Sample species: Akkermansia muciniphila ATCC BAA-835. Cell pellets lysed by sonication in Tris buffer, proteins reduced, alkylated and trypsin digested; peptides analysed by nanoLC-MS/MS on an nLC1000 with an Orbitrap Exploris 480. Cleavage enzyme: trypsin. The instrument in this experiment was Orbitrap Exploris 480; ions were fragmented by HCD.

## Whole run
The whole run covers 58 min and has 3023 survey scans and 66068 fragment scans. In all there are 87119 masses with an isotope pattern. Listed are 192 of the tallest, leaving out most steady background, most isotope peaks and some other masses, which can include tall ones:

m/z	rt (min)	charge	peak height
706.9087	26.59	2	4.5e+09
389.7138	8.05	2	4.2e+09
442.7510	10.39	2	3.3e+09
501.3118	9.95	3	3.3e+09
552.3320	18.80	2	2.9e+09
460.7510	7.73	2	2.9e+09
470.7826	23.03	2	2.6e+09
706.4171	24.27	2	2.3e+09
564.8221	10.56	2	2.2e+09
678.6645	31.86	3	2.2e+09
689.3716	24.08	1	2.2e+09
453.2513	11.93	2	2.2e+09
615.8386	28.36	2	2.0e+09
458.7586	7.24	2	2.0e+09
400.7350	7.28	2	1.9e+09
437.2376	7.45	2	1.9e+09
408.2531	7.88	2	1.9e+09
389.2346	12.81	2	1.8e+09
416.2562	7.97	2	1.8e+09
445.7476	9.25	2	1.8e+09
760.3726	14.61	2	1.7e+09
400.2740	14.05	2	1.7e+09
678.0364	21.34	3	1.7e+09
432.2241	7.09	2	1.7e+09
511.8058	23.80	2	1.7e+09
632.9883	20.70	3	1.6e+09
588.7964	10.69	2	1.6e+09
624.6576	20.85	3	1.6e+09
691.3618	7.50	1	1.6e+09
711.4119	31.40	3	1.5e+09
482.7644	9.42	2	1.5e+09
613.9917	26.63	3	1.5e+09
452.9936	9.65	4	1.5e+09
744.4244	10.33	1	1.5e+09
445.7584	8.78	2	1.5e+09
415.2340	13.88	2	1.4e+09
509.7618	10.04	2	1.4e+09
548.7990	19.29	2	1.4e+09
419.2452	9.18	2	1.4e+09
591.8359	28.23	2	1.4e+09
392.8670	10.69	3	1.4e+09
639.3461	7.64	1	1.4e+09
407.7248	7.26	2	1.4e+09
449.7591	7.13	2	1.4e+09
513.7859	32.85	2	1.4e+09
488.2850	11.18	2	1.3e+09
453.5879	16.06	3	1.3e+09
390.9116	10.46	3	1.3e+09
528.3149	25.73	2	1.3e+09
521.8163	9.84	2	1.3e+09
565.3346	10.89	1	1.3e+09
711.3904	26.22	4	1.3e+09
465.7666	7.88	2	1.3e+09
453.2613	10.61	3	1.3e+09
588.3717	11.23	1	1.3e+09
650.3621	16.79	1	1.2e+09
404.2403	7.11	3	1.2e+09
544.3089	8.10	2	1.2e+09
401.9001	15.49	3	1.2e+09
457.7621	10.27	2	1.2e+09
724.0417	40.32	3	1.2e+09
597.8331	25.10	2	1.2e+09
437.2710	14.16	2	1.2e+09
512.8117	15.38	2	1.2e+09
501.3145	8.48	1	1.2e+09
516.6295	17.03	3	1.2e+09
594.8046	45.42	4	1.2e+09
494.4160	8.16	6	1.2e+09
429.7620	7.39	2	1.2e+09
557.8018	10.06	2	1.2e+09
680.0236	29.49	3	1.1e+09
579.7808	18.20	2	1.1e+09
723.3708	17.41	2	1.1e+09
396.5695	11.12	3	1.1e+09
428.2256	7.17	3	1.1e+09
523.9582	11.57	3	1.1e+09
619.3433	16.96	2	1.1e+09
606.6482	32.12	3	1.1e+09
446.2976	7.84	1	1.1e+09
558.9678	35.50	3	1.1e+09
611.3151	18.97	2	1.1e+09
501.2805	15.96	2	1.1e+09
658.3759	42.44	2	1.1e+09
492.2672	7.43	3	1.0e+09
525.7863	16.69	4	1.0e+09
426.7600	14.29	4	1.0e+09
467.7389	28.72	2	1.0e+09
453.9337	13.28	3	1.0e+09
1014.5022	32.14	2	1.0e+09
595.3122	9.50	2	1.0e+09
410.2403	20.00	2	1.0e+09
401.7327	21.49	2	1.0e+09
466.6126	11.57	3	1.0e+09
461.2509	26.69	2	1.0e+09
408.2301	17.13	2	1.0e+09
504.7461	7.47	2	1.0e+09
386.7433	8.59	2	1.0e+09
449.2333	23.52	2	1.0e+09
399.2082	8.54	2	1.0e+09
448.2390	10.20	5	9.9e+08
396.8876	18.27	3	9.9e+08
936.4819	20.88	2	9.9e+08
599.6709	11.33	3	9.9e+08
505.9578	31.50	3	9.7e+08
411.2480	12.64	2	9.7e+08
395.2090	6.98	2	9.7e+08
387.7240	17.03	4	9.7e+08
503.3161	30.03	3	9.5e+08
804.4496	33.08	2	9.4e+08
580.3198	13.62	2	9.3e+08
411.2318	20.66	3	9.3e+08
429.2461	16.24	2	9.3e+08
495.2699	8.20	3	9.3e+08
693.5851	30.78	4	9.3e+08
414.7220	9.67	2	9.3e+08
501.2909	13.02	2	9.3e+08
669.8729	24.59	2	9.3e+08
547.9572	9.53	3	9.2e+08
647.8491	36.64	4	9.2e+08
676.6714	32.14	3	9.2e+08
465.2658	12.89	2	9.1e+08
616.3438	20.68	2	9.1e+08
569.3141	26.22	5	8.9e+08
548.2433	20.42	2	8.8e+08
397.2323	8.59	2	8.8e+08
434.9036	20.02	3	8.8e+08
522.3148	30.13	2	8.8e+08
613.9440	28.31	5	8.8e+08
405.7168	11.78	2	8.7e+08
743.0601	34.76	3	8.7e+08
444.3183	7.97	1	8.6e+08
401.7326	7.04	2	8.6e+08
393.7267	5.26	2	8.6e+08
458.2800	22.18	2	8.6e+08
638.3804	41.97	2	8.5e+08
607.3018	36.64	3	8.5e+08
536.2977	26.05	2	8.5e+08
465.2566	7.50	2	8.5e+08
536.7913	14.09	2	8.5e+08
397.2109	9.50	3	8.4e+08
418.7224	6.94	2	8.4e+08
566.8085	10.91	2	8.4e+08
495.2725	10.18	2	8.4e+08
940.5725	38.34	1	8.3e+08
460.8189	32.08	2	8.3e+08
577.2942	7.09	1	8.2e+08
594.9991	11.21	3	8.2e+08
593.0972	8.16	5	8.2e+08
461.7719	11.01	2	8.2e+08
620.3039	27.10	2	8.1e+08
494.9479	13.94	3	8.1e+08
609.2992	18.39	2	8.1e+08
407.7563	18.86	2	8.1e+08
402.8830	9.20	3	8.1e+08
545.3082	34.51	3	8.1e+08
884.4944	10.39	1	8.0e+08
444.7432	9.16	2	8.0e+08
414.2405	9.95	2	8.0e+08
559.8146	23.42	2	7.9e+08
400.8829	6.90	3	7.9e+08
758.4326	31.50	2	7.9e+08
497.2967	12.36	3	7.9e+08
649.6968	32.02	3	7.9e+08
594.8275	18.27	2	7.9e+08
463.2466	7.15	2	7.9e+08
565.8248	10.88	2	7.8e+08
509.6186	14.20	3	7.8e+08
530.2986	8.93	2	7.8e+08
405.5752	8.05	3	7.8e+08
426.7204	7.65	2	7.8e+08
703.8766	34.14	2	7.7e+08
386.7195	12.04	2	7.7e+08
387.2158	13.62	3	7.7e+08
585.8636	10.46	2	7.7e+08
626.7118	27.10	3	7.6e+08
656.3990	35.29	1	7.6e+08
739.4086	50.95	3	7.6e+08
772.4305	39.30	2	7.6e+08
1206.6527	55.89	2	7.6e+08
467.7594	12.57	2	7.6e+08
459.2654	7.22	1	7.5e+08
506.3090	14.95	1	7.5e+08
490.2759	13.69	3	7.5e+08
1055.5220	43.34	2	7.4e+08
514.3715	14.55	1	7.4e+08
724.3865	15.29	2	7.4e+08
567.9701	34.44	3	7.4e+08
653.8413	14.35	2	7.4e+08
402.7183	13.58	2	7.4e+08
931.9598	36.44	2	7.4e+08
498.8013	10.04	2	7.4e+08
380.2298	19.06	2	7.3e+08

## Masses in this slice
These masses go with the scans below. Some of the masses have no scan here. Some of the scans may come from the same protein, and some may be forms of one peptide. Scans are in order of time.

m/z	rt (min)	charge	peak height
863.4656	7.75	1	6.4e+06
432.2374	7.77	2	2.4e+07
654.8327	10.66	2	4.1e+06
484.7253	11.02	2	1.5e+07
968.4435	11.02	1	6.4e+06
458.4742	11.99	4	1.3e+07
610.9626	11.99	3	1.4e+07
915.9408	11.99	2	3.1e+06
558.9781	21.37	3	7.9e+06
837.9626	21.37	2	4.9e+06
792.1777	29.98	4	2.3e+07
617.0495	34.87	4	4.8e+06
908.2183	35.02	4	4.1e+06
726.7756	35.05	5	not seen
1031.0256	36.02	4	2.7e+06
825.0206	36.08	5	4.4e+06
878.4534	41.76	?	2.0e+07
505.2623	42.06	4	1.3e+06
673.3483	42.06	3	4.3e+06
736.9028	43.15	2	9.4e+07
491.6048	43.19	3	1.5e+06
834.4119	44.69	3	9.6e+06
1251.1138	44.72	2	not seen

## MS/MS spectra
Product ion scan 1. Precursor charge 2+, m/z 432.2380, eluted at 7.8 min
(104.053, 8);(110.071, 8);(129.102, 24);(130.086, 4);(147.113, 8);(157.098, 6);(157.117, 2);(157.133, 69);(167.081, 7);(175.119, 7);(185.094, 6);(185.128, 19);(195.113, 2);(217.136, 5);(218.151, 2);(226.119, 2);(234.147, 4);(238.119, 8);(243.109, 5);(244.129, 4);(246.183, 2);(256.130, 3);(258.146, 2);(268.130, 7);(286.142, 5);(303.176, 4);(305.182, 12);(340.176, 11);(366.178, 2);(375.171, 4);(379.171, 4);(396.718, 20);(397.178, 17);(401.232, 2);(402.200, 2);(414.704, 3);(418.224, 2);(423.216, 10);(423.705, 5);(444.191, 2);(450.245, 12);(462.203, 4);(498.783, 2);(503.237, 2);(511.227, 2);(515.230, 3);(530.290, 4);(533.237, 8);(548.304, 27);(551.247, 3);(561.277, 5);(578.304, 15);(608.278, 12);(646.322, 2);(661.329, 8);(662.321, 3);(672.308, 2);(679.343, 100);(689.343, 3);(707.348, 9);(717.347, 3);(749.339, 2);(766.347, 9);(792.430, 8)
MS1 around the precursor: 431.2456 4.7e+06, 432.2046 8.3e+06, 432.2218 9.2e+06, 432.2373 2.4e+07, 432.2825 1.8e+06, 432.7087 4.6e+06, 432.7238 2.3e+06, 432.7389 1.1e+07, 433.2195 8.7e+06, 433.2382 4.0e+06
Best match: ALMDKSAK
Probability: 0.99
Assigned peaks: 104.053: imm(M), 129.102: y1-18, 130.086: y1-17, 147.113: y1, 157.133: a2, 185.128: b2, 218.151: y2, 244.129: int. DK, 305.182: y3, 340.176: y6(2+), 375.171: int. MDK, 396.718: y7(2+), 402.200: int. DKSA, 462.203: int. MDKS, 530.290: y5-18, 548.304: y5, 646.322: b6, 661.329: y6-18, 662.321: y6-17, 679.343: y6, 792.430: y7

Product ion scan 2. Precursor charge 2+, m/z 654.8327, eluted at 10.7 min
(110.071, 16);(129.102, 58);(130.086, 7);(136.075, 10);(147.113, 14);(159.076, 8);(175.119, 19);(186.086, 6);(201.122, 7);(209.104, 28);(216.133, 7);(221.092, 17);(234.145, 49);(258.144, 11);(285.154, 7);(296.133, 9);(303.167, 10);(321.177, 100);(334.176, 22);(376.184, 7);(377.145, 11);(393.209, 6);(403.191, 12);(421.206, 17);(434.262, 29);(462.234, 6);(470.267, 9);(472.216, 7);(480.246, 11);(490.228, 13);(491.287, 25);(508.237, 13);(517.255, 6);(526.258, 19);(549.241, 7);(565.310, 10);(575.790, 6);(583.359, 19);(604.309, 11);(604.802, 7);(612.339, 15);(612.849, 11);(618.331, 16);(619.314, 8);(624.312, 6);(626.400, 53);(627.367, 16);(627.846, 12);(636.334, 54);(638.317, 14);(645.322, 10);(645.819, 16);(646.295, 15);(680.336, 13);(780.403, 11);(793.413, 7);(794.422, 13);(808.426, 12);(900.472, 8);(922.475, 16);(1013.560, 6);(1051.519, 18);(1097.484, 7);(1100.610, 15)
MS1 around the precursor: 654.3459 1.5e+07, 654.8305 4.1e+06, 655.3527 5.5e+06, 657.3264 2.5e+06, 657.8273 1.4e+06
Best match: TGVENKDNIYR
Probability: 0.99
Assigned peaks: 136.075: imm(Y), 159.076: b2, 175.119: y1, 258.144: b3, 517.255: y8-18(2+), 526.258: y8(2+), 565.310: y4, 575.790: y9(2+), 604.309: y10(2+), 645.819: prec-18(2+), 680.336: y5, 808.426: y6, 922.475: y7, 1051.519: y8

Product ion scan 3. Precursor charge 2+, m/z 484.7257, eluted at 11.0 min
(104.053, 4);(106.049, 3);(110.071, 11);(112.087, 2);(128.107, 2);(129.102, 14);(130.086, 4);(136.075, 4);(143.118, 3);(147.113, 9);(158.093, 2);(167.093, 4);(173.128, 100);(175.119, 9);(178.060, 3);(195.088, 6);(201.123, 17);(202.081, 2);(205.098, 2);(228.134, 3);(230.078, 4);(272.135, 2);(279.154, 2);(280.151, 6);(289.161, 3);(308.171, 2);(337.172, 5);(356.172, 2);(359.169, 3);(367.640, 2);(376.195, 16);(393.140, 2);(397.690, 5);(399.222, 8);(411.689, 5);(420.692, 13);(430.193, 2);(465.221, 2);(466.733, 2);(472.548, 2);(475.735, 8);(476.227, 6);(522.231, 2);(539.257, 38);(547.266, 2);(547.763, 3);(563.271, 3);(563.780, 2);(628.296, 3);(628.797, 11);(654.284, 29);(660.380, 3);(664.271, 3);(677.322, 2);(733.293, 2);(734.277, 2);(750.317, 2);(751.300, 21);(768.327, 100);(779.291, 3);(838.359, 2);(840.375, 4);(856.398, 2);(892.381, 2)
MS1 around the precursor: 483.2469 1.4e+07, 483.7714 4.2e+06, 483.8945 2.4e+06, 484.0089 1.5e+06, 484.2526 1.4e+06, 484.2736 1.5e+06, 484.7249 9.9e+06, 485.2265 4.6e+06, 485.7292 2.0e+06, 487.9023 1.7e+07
Best match: SLNDYSNR
Probability: 0.99
Assigned peaks: 112.087: imm(R-17), 136.075: imm(Y), 158.093: y1-17, 173.128: a2, 175.119: y1, 201.123: b2, 202.081: int. SN, 228.134: int. LN, 230.078: int. ND, 272.135: y2-17, 289.161: y2, 359.169: y3-17, 376.195: y3, 393.140: int. NDY, 430.193: b4, 522.231: y4-17, 539.257: y4, 654.284: y5, 750.317: y6-18, 751.300: y6-17, 768.327: y6

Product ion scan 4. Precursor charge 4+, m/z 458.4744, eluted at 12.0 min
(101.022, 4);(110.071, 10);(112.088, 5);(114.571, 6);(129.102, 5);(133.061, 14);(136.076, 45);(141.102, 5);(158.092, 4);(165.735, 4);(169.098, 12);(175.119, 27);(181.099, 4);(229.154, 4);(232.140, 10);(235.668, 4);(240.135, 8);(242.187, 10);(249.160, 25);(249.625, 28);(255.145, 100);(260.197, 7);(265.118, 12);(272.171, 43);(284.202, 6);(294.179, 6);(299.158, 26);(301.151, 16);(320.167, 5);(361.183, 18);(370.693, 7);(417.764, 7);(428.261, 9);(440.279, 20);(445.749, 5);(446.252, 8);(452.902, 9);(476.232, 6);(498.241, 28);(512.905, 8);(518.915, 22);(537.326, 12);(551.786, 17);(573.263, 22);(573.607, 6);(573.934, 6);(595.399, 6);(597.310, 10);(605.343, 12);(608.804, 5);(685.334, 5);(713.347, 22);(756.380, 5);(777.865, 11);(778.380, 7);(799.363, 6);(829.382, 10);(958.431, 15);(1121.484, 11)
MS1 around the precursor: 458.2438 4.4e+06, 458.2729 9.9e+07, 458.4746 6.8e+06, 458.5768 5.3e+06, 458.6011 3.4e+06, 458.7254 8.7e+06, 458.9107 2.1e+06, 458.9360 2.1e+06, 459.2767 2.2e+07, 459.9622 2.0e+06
Best match: LYEGNREVASDVHEGR
Probability: 0.99
Assigned peaks: 110.071: imm(H), 112.088: imm(R-17), 136.076: imm(Y), 158.092: y1-17, 175.119: y1, 181.099: y3(2+), 232.140: y2, 249.160: a2, 249.625: y4(2+), 299.158: y5(2+), 361.183: y3, 476.232: y9-18(2+), 498.241: y4, 518.915: y14(3+), 573.263: y15(3+), 597.310: y5, 713.347: y13(2+), 777.865: y14(2+), 799.363: y7

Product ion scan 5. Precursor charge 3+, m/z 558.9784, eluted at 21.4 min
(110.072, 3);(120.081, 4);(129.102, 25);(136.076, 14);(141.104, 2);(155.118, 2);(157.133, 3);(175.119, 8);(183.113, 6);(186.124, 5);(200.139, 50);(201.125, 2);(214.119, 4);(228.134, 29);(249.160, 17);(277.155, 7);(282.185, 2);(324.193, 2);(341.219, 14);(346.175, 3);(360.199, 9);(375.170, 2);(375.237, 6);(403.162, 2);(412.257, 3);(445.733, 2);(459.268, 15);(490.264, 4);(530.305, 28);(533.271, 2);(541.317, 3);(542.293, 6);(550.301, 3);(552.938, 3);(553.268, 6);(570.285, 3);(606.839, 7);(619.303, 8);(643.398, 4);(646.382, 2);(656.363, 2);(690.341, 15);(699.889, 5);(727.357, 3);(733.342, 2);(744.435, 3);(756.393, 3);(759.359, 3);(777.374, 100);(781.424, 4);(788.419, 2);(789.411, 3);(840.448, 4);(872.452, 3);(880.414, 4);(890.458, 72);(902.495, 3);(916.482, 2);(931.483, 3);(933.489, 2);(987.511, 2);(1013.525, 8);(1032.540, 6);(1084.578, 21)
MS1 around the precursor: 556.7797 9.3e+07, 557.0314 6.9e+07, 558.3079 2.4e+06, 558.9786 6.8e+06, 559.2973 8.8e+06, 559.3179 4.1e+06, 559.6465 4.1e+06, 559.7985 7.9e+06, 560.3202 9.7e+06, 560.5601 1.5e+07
Best match: IYSVKPAGDTLAVANR
Probability: 0.99
Assigned peaks: 136.076: imm(Y), 175.119: y1, 249.160: a2, 277.155: b2, 346.175: b3-18, 360.199: y3, 412.257: int. SVKP, 459.268: y4, 530.305: y5, 606.839: y12(2+), 643.398: y6, 656.363: y13(2+), 699.889: y14(2+), 744.435: y7, 781.424: y15(2+), 916.482: y9, 931.483: b9, 987.511: y10, 1032.540: b10, 1084.578: y11
Likely also present: NLISAEDTVR, 2+, precursor 559.30. Ions: 228.134: b2, 341.219: b3, 375.237: y3, 490.264: y4, 619.303: y5, 690.341: y6, 777.374: y7, 890.458: y8

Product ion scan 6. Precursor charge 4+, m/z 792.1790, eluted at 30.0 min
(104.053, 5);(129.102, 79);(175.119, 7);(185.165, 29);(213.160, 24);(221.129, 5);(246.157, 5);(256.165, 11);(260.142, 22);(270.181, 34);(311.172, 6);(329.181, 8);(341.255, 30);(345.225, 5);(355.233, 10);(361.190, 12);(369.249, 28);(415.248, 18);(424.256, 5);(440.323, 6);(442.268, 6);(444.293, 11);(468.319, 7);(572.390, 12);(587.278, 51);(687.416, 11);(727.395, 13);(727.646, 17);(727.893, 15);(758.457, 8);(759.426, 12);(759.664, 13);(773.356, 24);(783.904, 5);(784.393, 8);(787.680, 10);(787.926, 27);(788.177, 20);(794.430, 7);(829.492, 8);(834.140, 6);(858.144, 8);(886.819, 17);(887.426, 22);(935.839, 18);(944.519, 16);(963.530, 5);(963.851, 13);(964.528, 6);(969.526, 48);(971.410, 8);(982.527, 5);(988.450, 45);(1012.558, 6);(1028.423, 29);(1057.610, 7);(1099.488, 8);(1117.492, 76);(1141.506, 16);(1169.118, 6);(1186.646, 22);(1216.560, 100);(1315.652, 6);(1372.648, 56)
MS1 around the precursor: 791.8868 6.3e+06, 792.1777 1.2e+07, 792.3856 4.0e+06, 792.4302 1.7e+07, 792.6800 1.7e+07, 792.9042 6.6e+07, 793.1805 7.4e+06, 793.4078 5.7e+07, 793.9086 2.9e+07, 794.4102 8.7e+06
Best match: none found
Several fragments fit a peptide of similar m/z: IVGVVETNWPDEAR, 2+, precursor 792.90. Ions: 175.119: y1, 213.160: b2, 246.157: y2, 270.181: b3, 369.249: b4, 468.319: b5, 587.278: y5, 773.356: y6, 988.450: y8, 1117.492: y9, 1216.560: y10, 1372.648: y12

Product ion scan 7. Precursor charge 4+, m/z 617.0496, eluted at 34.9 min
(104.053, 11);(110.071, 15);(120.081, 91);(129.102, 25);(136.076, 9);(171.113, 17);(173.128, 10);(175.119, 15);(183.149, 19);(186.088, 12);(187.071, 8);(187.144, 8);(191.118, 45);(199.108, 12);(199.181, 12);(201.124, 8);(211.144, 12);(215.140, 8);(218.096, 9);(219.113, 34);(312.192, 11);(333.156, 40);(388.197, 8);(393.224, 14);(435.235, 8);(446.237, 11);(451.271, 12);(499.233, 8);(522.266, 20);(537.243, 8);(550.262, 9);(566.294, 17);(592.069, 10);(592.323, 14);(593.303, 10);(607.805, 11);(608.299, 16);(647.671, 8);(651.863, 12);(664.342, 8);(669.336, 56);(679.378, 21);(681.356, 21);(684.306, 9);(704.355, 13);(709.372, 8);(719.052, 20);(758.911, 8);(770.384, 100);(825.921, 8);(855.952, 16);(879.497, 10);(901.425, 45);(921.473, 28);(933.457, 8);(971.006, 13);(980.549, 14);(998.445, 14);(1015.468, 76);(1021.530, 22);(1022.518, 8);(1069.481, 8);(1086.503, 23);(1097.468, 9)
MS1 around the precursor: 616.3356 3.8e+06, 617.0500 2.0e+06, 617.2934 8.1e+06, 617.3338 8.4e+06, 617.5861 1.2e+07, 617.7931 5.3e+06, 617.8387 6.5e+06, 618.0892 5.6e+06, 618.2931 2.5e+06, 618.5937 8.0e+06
Best match: DAAHAAFMDKMVRDELAFAGNGK
Probability: 0.90
Assigned peaks: 104.053: imm(M), 110.071: imm(H), 120.081: imm(F), 129.102: y1-18, 187.071: b2, 446.237: y5, 537.243: b6, 593.303: y6, 664.342: y7, 684.306: b7, 704.355: y13(2+), 825.921: y15(2+), 901.425: b16(2+)
Likely also present: TPIITVMGHVDHGKTSLLDYIR, 4+, precursor 617.34. Ions: 175.119: y1, 199.108: b2, 312.192: b3, 566.294: y4, 679.378: y5, 879.497: y7

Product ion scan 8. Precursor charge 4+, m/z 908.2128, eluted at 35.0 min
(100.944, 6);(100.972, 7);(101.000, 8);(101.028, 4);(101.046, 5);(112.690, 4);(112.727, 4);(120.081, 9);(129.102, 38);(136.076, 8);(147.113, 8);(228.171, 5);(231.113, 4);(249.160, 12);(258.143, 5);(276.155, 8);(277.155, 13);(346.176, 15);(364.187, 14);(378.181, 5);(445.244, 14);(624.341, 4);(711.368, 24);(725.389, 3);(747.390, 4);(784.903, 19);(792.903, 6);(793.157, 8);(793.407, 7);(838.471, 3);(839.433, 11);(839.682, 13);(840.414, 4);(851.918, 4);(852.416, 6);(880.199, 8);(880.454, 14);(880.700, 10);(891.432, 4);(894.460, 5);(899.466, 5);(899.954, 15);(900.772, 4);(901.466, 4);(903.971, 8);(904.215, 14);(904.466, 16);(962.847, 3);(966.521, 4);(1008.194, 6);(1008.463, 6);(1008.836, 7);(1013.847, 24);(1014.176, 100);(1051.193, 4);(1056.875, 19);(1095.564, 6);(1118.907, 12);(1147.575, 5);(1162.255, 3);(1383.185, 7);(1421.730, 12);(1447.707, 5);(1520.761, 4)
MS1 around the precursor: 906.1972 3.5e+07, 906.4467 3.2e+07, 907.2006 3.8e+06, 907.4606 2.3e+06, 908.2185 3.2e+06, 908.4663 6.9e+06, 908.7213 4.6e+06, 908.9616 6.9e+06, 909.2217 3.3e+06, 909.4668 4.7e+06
Best match: IYSVKPAGDTLAVANRVMNTHREMLDALSAEEK
Probability: 0.60
Assigned peaks: 129.102: y1-18, 136.076: imm(Y), 147.113: y1, 249.160: a2, 258.143: y2-18, 276.155: y2, 277.155: b2, 346.176: b3-18, 364.187: b3, 445.244: b4-18, 747.390: y7, 1013.847: y28(3+), 1118.907: b31(3+)
Likely also present: FTFPTQEQLTSYQVK, 2+, precursor 908.96. Ions: 725.389: y6, 838.471: y7, 966.521: y8, 1095.564: y9, 1421.730: y12

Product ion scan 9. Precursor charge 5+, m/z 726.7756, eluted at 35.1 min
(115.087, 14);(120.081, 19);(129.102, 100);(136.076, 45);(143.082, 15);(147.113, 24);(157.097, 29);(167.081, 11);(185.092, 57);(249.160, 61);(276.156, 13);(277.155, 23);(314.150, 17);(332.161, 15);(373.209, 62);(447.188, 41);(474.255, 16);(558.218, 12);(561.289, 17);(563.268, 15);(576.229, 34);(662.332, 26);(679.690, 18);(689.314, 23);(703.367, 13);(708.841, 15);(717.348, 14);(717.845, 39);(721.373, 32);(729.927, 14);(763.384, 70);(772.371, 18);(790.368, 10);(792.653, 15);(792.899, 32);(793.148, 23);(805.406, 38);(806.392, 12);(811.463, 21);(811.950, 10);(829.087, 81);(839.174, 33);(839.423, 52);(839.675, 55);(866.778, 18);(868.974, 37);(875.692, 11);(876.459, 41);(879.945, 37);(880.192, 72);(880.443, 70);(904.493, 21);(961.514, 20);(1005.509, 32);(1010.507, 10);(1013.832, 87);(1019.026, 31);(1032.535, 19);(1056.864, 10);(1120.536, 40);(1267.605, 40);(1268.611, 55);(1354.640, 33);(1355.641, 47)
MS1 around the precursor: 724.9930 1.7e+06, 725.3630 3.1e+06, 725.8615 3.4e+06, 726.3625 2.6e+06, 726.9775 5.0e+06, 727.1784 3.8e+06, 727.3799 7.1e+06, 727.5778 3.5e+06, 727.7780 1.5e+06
Best match: IYSVKPAGDTLAVANRVMNTHREMLDALSAEEK
Probability: 0.90
Assigned peaks: 129.102: y1-18, 136.076: imm(Y), 147.113: y1, 249.160: a2, 276.156: y2, 277.155: b2, 563.268: y5, 772.371: y20(3+), 805.406: y21(3+), 806.392: y14-18(2+), 829.087: y22(3+), 866.778: y23(3+), 1013.832: y28(3+), 1032.535: b10

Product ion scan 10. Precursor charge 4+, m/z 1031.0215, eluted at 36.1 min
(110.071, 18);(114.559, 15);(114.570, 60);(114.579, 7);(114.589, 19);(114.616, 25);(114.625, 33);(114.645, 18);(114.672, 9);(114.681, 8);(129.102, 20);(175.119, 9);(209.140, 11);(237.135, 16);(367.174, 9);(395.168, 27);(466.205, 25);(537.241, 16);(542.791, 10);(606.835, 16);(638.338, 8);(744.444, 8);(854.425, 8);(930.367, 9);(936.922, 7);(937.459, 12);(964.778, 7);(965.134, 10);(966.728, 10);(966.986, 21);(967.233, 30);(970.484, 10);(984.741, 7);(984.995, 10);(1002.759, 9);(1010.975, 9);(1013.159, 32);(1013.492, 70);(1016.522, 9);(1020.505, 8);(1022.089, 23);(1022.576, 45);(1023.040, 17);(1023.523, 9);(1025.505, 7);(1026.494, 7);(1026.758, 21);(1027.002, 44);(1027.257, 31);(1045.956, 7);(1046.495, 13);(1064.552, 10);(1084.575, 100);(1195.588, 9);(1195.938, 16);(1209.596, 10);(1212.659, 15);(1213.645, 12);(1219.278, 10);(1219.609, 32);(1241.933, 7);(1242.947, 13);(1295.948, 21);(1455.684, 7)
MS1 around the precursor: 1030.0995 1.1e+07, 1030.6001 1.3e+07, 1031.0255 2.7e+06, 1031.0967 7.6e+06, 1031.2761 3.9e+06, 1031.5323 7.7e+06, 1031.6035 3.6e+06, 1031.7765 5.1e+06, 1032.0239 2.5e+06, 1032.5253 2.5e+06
Compared with scan 5, this peptide measures about 2446.14 Da heavier. The peaks in common include scan 5's y1, y7, y11 and y12(2+).
Best match: DAAHAAFMDKMVRDELAFAGNGKIYSVKPAGDTLAVANR
Probability: 0.90
Assigned peaks: 110.071: imm(H), 175.119: y1, 367.174: a4, 395.168: b4, 466.205: b5, 537.241: b6, 542.791: y11(2+), 606.835: y12(2+), 744.444: y7, 930.367: b9, 936.922: b17(2+), 937.459: b26(3+), 970.484: b27(3+), 1013.159: b28(3+), 1013.492: b28(3+)+i, 1026.758: prec-17(4+), 1027.002: prec-17(4+)+i, 1027.257: prec-17(4+)+2i, 1064.552: y30(3+), 1084.575: y11, 1212.659: y12, 1219.278: y34(3+), 1219.609: y34(3+)+i

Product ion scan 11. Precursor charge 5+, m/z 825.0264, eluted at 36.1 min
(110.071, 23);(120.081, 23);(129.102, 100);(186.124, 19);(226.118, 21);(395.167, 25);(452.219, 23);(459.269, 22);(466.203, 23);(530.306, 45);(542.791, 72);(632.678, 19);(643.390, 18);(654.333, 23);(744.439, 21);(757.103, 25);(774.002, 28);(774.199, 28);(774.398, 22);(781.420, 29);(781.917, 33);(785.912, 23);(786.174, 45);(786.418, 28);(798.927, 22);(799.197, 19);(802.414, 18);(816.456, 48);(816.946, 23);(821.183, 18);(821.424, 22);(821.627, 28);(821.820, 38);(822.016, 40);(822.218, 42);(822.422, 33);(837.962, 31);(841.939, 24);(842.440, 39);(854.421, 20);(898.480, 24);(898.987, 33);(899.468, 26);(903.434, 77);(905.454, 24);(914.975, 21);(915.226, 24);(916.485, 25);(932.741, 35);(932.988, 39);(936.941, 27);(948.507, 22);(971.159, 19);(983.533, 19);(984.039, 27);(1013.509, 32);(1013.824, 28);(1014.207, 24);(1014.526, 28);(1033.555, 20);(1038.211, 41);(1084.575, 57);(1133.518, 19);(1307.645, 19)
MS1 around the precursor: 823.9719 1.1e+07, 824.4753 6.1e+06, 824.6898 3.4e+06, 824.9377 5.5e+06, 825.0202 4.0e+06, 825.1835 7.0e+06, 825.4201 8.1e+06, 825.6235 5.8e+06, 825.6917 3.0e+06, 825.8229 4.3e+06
Same neutral mass as scan 10, in a different charge state and at about the same time. Recurring here: that scan's b4, b5, b17(2+), y7, y11 and y11(2+).
Best match: DAAHAAFMDKMVRDELAFAGNGKIYSVKPAGDTLAVANR
Probability: 0.90
Assigned peaks: 110.071: imm(H), 120.081: imm(F), 226.118: int. PAG, 395.167: b4, 459.269: y4, 466.203: b5, 530.306: y5, 542.791: y11(2+), 643.390: y6, 744.439: y7, 781.420: y15(2+), 781.917: y15(2+)+i, 821.424: prec-18(5+), 821.627: prec-18(5+)+i, 837.962: y16(2+), 842.440: y8-17, 898.480: y9-18, 916.485: y9, 936.941: b17(2+), 1084.575: y11

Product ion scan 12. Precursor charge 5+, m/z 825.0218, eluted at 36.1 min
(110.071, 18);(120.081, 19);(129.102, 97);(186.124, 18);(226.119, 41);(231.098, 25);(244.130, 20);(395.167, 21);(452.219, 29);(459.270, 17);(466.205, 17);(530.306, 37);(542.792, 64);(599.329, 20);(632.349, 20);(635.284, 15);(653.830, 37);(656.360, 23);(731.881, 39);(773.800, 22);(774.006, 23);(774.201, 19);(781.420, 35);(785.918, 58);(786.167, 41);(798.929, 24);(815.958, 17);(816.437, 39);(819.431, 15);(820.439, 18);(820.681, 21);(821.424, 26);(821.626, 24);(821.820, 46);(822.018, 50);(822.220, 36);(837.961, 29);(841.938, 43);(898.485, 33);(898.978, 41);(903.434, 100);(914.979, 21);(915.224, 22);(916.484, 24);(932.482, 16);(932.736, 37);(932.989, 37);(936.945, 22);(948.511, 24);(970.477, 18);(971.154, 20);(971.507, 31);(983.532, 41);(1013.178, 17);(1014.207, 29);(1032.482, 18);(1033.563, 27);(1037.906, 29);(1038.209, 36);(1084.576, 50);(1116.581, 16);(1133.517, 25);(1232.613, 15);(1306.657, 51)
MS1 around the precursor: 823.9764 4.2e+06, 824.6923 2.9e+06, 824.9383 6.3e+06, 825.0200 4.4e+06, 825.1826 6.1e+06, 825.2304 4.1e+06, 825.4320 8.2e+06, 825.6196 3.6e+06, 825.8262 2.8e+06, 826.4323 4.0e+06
The same neutral mass as scan 10, at another charge and at about the same time. Shared peaks include that scan's b4, b5, b27(3+), b28(3+), y11 and y11(2+).
Best match: DAAHAAFMDKMVRDELAFAGNGKIYSVKPAGDTLAVANR
Probability: 0.90
Assigned peaks: 110.071: imm(H), 120.081: imm(F), 226.119: int. PAG, 395.167: b4, 459.270: y4, 466.205: b5, 530.306: y5, 542.792: y11(2+), 781.420: y15(2+), 821.424: prec-18(5+), 821.626: prec-17(5+), 821.820: prec-17(5+)+i, 822.018: prec-17(5+)+2i, 822.220: prec-17(5+)+3i, 837.961: y16(2+), 898.485: y9-18, 916.484: y9, 936.945: b17(2+), 970.477: b27(3+), 1013.178: b28(3+), 1084.576: y11, 1116.581: y22-17(2+)

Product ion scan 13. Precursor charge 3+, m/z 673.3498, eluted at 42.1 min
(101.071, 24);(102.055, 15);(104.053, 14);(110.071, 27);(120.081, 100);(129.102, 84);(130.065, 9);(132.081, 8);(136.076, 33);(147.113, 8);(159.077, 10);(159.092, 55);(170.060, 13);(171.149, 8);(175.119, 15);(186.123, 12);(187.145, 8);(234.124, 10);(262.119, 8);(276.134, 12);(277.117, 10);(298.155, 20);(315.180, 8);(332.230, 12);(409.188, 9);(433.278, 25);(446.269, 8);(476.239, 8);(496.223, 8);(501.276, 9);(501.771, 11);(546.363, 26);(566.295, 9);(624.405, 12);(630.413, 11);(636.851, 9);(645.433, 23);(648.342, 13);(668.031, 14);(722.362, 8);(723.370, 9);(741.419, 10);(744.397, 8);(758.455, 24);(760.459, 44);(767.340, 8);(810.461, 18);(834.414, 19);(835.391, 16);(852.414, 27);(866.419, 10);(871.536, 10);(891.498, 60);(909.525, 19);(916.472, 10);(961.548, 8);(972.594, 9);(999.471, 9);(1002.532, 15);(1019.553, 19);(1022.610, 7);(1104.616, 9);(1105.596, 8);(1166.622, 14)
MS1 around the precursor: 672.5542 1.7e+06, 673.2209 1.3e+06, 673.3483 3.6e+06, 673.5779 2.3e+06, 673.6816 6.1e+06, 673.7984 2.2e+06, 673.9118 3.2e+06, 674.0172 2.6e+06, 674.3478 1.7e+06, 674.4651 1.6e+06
Best match: WKNFFEFQMDVLTGKK
Probability: 0.99
Assigned peaks: 101.071: imm(Q), 102.055: imm(E), 104.053: imm(M), 120.081: imm(F), 129.102: y1-18, 147.113: y1, 159.077: int. TG, 159.092: imm(W), 186.123: int. GK, 234.124: int. NF-28, 262.119: int. NF, 276.134: int. FQ, 277.117: int. FE, 298.155: b2-17, 315.180: b2, 332.230: y3, 409.188: int. NFF, 433.278: y4, 501.276: y9-18(2+), 501.771: y9-17(2+), 546.363: y5, 645.433: y6, 648.342: y11(2+), 723.370: b5, 760.459: y7, 835.391: b6-17, 852.414: b6, 891.498: y8, 916.472: y15(2+), 999.471: b7, 1002.532: y9-17, 1019.553: y9, 1166.622: y10

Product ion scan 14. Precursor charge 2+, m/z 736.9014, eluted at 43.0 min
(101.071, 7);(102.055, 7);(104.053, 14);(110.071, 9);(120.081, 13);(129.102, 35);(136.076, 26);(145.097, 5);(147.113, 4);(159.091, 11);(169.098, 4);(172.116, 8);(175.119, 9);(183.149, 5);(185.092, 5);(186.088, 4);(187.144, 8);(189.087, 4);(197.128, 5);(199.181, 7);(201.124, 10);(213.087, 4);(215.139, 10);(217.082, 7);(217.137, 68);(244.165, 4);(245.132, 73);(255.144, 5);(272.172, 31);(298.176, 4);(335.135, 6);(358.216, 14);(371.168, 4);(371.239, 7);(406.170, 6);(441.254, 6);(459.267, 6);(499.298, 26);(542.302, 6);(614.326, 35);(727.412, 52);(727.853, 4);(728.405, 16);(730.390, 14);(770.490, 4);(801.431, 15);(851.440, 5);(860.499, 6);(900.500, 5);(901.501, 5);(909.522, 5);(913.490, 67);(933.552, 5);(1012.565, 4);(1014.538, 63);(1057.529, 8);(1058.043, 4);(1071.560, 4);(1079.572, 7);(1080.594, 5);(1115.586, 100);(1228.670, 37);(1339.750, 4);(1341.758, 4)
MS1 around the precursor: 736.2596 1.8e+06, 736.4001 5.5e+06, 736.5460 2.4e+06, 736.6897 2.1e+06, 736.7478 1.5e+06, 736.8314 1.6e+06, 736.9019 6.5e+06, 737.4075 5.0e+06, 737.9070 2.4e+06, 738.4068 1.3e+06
Best match: MLITTWIDQVPR
Probability: 0.99
Assigned peaks: 101.071: imm(Q), 104.053: imm(M), 159.091: imm(W), 175.119: y1, 187.144: int. IT-28, 197.128: int. VP, 215.139: int. IT, 217.137: a2, 245.132: b2, 255.144: y2-17, 272.172: y2, 358.216: b3, 371.239: y3, 441.254: b4-18, 459.267: b4, 499.298: y4, 542.302: b5-18, 614.326: y5, 727.412: y6, 913.490: y7, 1014.538: y8, 1115.586: y9, 1228.670: y10, 1341.758: y11

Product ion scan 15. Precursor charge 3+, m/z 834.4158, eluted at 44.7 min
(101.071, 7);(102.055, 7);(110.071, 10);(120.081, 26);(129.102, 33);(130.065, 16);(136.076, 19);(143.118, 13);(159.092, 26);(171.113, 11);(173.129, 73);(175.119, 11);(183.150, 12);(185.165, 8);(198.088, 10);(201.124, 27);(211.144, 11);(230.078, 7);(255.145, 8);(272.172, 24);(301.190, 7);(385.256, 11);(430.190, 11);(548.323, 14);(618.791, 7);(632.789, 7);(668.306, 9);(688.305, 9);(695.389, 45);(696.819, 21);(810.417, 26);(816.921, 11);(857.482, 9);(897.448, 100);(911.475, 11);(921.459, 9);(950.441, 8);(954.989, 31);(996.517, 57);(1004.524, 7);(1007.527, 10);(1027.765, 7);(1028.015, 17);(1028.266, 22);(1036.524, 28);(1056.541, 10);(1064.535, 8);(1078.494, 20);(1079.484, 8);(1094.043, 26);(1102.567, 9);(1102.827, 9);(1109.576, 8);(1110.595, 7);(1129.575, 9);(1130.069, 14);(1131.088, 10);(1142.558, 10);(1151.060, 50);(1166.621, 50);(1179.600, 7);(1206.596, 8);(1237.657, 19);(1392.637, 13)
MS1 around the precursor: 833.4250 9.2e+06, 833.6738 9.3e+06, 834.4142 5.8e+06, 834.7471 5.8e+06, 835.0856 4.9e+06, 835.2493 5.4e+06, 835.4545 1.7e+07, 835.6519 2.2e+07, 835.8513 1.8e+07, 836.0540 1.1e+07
Against scan 3, the neutral mass is about 1532.79 Da heavier. Shared peaks include scan 3's b2, b4 and y1.
Best match: SLNDYSNRQWAGLVSDFYLPR
Probability: 0.99
Assigned peaks: 101.071: imm(Q), 120.081: imm(F), 136.076: imm(Y), 143.118: int. GL-28, 159.092: imm(W), 171.113: int. GL, 173.129: a2, 175.119: y1, 183.150: int. LP-28, 201.124: b2, 211.144: int. LP, 230.078: int. ND, 255.145: y2-17, 272.172: y2, 385.256: y3, 430.190: b4, 548.323: y4, 632.789: b10(2+), 668.306: b11(2+), 688.305: b12-17(2+), 695.389: y5, 696.819: b12(2+), 810.417: y6, 897.448: y7, 911.475: y15(2+), 950.441: b8, 954.989: y16(2+), 996.517: y8, 1028.015: y17-17(2+), 1036.524: y17(2+), 1078.494: b9, 1094.043: y18(2+), 1142.558: y19-17(2+), 1151.060: y19(2+), 1166.621: y10, 1237.657: y11, 1392.637: b12

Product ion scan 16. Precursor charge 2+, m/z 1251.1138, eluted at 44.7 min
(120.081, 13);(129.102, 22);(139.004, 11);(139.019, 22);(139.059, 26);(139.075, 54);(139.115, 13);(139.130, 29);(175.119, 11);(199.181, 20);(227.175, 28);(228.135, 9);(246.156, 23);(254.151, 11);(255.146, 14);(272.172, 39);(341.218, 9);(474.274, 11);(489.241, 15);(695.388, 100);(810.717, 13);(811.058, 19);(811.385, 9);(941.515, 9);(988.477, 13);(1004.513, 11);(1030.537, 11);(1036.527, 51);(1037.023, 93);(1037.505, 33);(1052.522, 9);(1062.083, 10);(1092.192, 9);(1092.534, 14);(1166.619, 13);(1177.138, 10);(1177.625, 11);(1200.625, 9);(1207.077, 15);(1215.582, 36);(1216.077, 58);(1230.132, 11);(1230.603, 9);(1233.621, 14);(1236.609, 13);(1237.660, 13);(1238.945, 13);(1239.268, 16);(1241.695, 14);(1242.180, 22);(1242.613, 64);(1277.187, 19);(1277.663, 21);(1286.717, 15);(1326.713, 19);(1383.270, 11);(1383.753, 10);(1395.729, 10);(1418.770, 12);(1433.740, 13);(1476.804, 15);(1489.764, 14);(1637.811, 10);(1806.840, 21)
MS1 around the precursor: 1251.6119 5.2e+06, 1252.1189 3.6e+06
Same neutral mass as scan 15, at another charge and at about the same time. The peaks in common include scan 15's y1, y2, y5, y10, y11 and y17(2+).
Best match: SLNDYSNRQWAGLVSDFYLPR
Probability: 0.90
Assigned peaks: 120.081: imm(F), 175.119: y1, 255.146: y2-17, 272.172: y2, 341.218: int. AGLV, 695.388: y5, 1036.527: y17(2+), 1037.023: y17(2+)+i, 1166.619: y10, 1237.660: y11, 1242.613: prec-17(2+), 1806.840: b16

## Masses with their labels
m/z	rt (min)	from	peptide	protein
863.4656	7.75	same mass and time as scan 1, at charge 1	ALMDKSAK	Alpha-N-acetylglucosaminidase (B2URG0)
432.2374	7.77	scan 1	ALMDKSAK	Alpha-N-acetylglucosaminidase (B2URG0)
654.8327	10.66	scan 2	TGVENKDNIYR	Alpha-N-acetylglucosaminidase (B2URG0)
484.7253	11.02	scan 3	SLNDYSNR	Alpha-N-acetylglucosaminidase (B2URG0)
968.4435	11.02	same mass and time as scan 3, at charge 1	SLNDYSNR	Alpha-N-acetylglucosaminidase (B2URG0)
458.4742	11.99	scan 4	LYEGNREVASDVHEGR	Alpha-N-acetylglucosaminidase (B2URG0)
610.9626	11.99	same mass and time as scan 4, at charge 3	LYEGNREVASDVHEGR	Alpha-N-acetylglucosaminidase (B2URG0)
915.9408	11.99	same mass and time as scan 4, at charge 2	LYEGNREVASDVHEGR	Alpha-N-acetylglucosaminidase (B2URG0)
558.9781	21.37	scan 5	IYSVKPAGDTLAVANR	Alpha-N-acetylglucosaminidase (B2URG0)
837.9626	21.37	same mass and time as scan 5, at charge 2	IYSVKPAGDTLAVANR	Alpha-N-acetylglucosaminidase (B2URG0)
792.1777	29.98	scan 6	unlabelled	-
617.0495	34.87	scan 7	DAAHAAFMDKMVRDELAFAGNGK	Alpha-N-acetylglucosaminidase (B2URG0)
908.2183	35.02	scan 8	IYSVKPAGDTLAVANRVMNTHREMLDALSAEEK (uncertain)	Alpha-N-acetylglucosaminidase (B2URG0), if the peptide is right
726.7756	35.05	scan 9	IYSVKPAGDTLAVANRVMNTHREMLDALSAEEK	Alpha-N-acetylglucosaminidase (B2URG0)
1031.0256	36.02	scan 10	DAAHAAFMDKMVRDELAFAGNGKIYSVKPAGDTLAVANR	Alpha-N-acetylglucosaminidase (B2URG0)
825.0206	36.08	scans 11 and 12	DAAHAAFMDKMVRDELAFAGNGKIYSVKPAGDTLAVANR	Alpha-N-acetylglucosaminidase (B2URG0)
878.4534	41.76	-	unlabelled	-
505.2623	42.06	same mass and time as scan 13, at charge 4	WKNFFEFQMDVLTGKK	Alpha-N-acetylglucosaminidase (B2URG0)
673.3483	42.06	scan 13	WKNFFEFQMDVLTGKK	Alpha-N-acetylglucosaminidase (B2URG0)
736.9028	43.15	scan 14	MLITTWIDQVPR	Alpha-N-acetylglucosaminidase (B2URG0)
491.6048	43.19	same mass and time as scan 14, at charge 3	MLITTWIDQVPR	Alpha-N-acetylglucosaminidase (B2URG0)
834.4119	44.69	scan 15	SLNDYSNRQWAGLVSDFYLPR	Alpha-N-acetylglucosaminidase (B2URG0)
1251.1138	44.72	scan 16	SLNDYSNRQWAGLVSDFYLPR	Alpha-N-acetylglucosaminidase (B2URG0)

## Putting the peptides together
- Scans 1, 2, 3, 4, 5, 7, 9, 10, 11, 12, 13, 14, 15 and 16: 11 peptides of Alpha-N-acetylglucosaminidase (Amuc_1220, B2URG0). These scans cover residues 625-681, 684-739 and 788-814 of its 852 residues. Scan 8 may belong here too.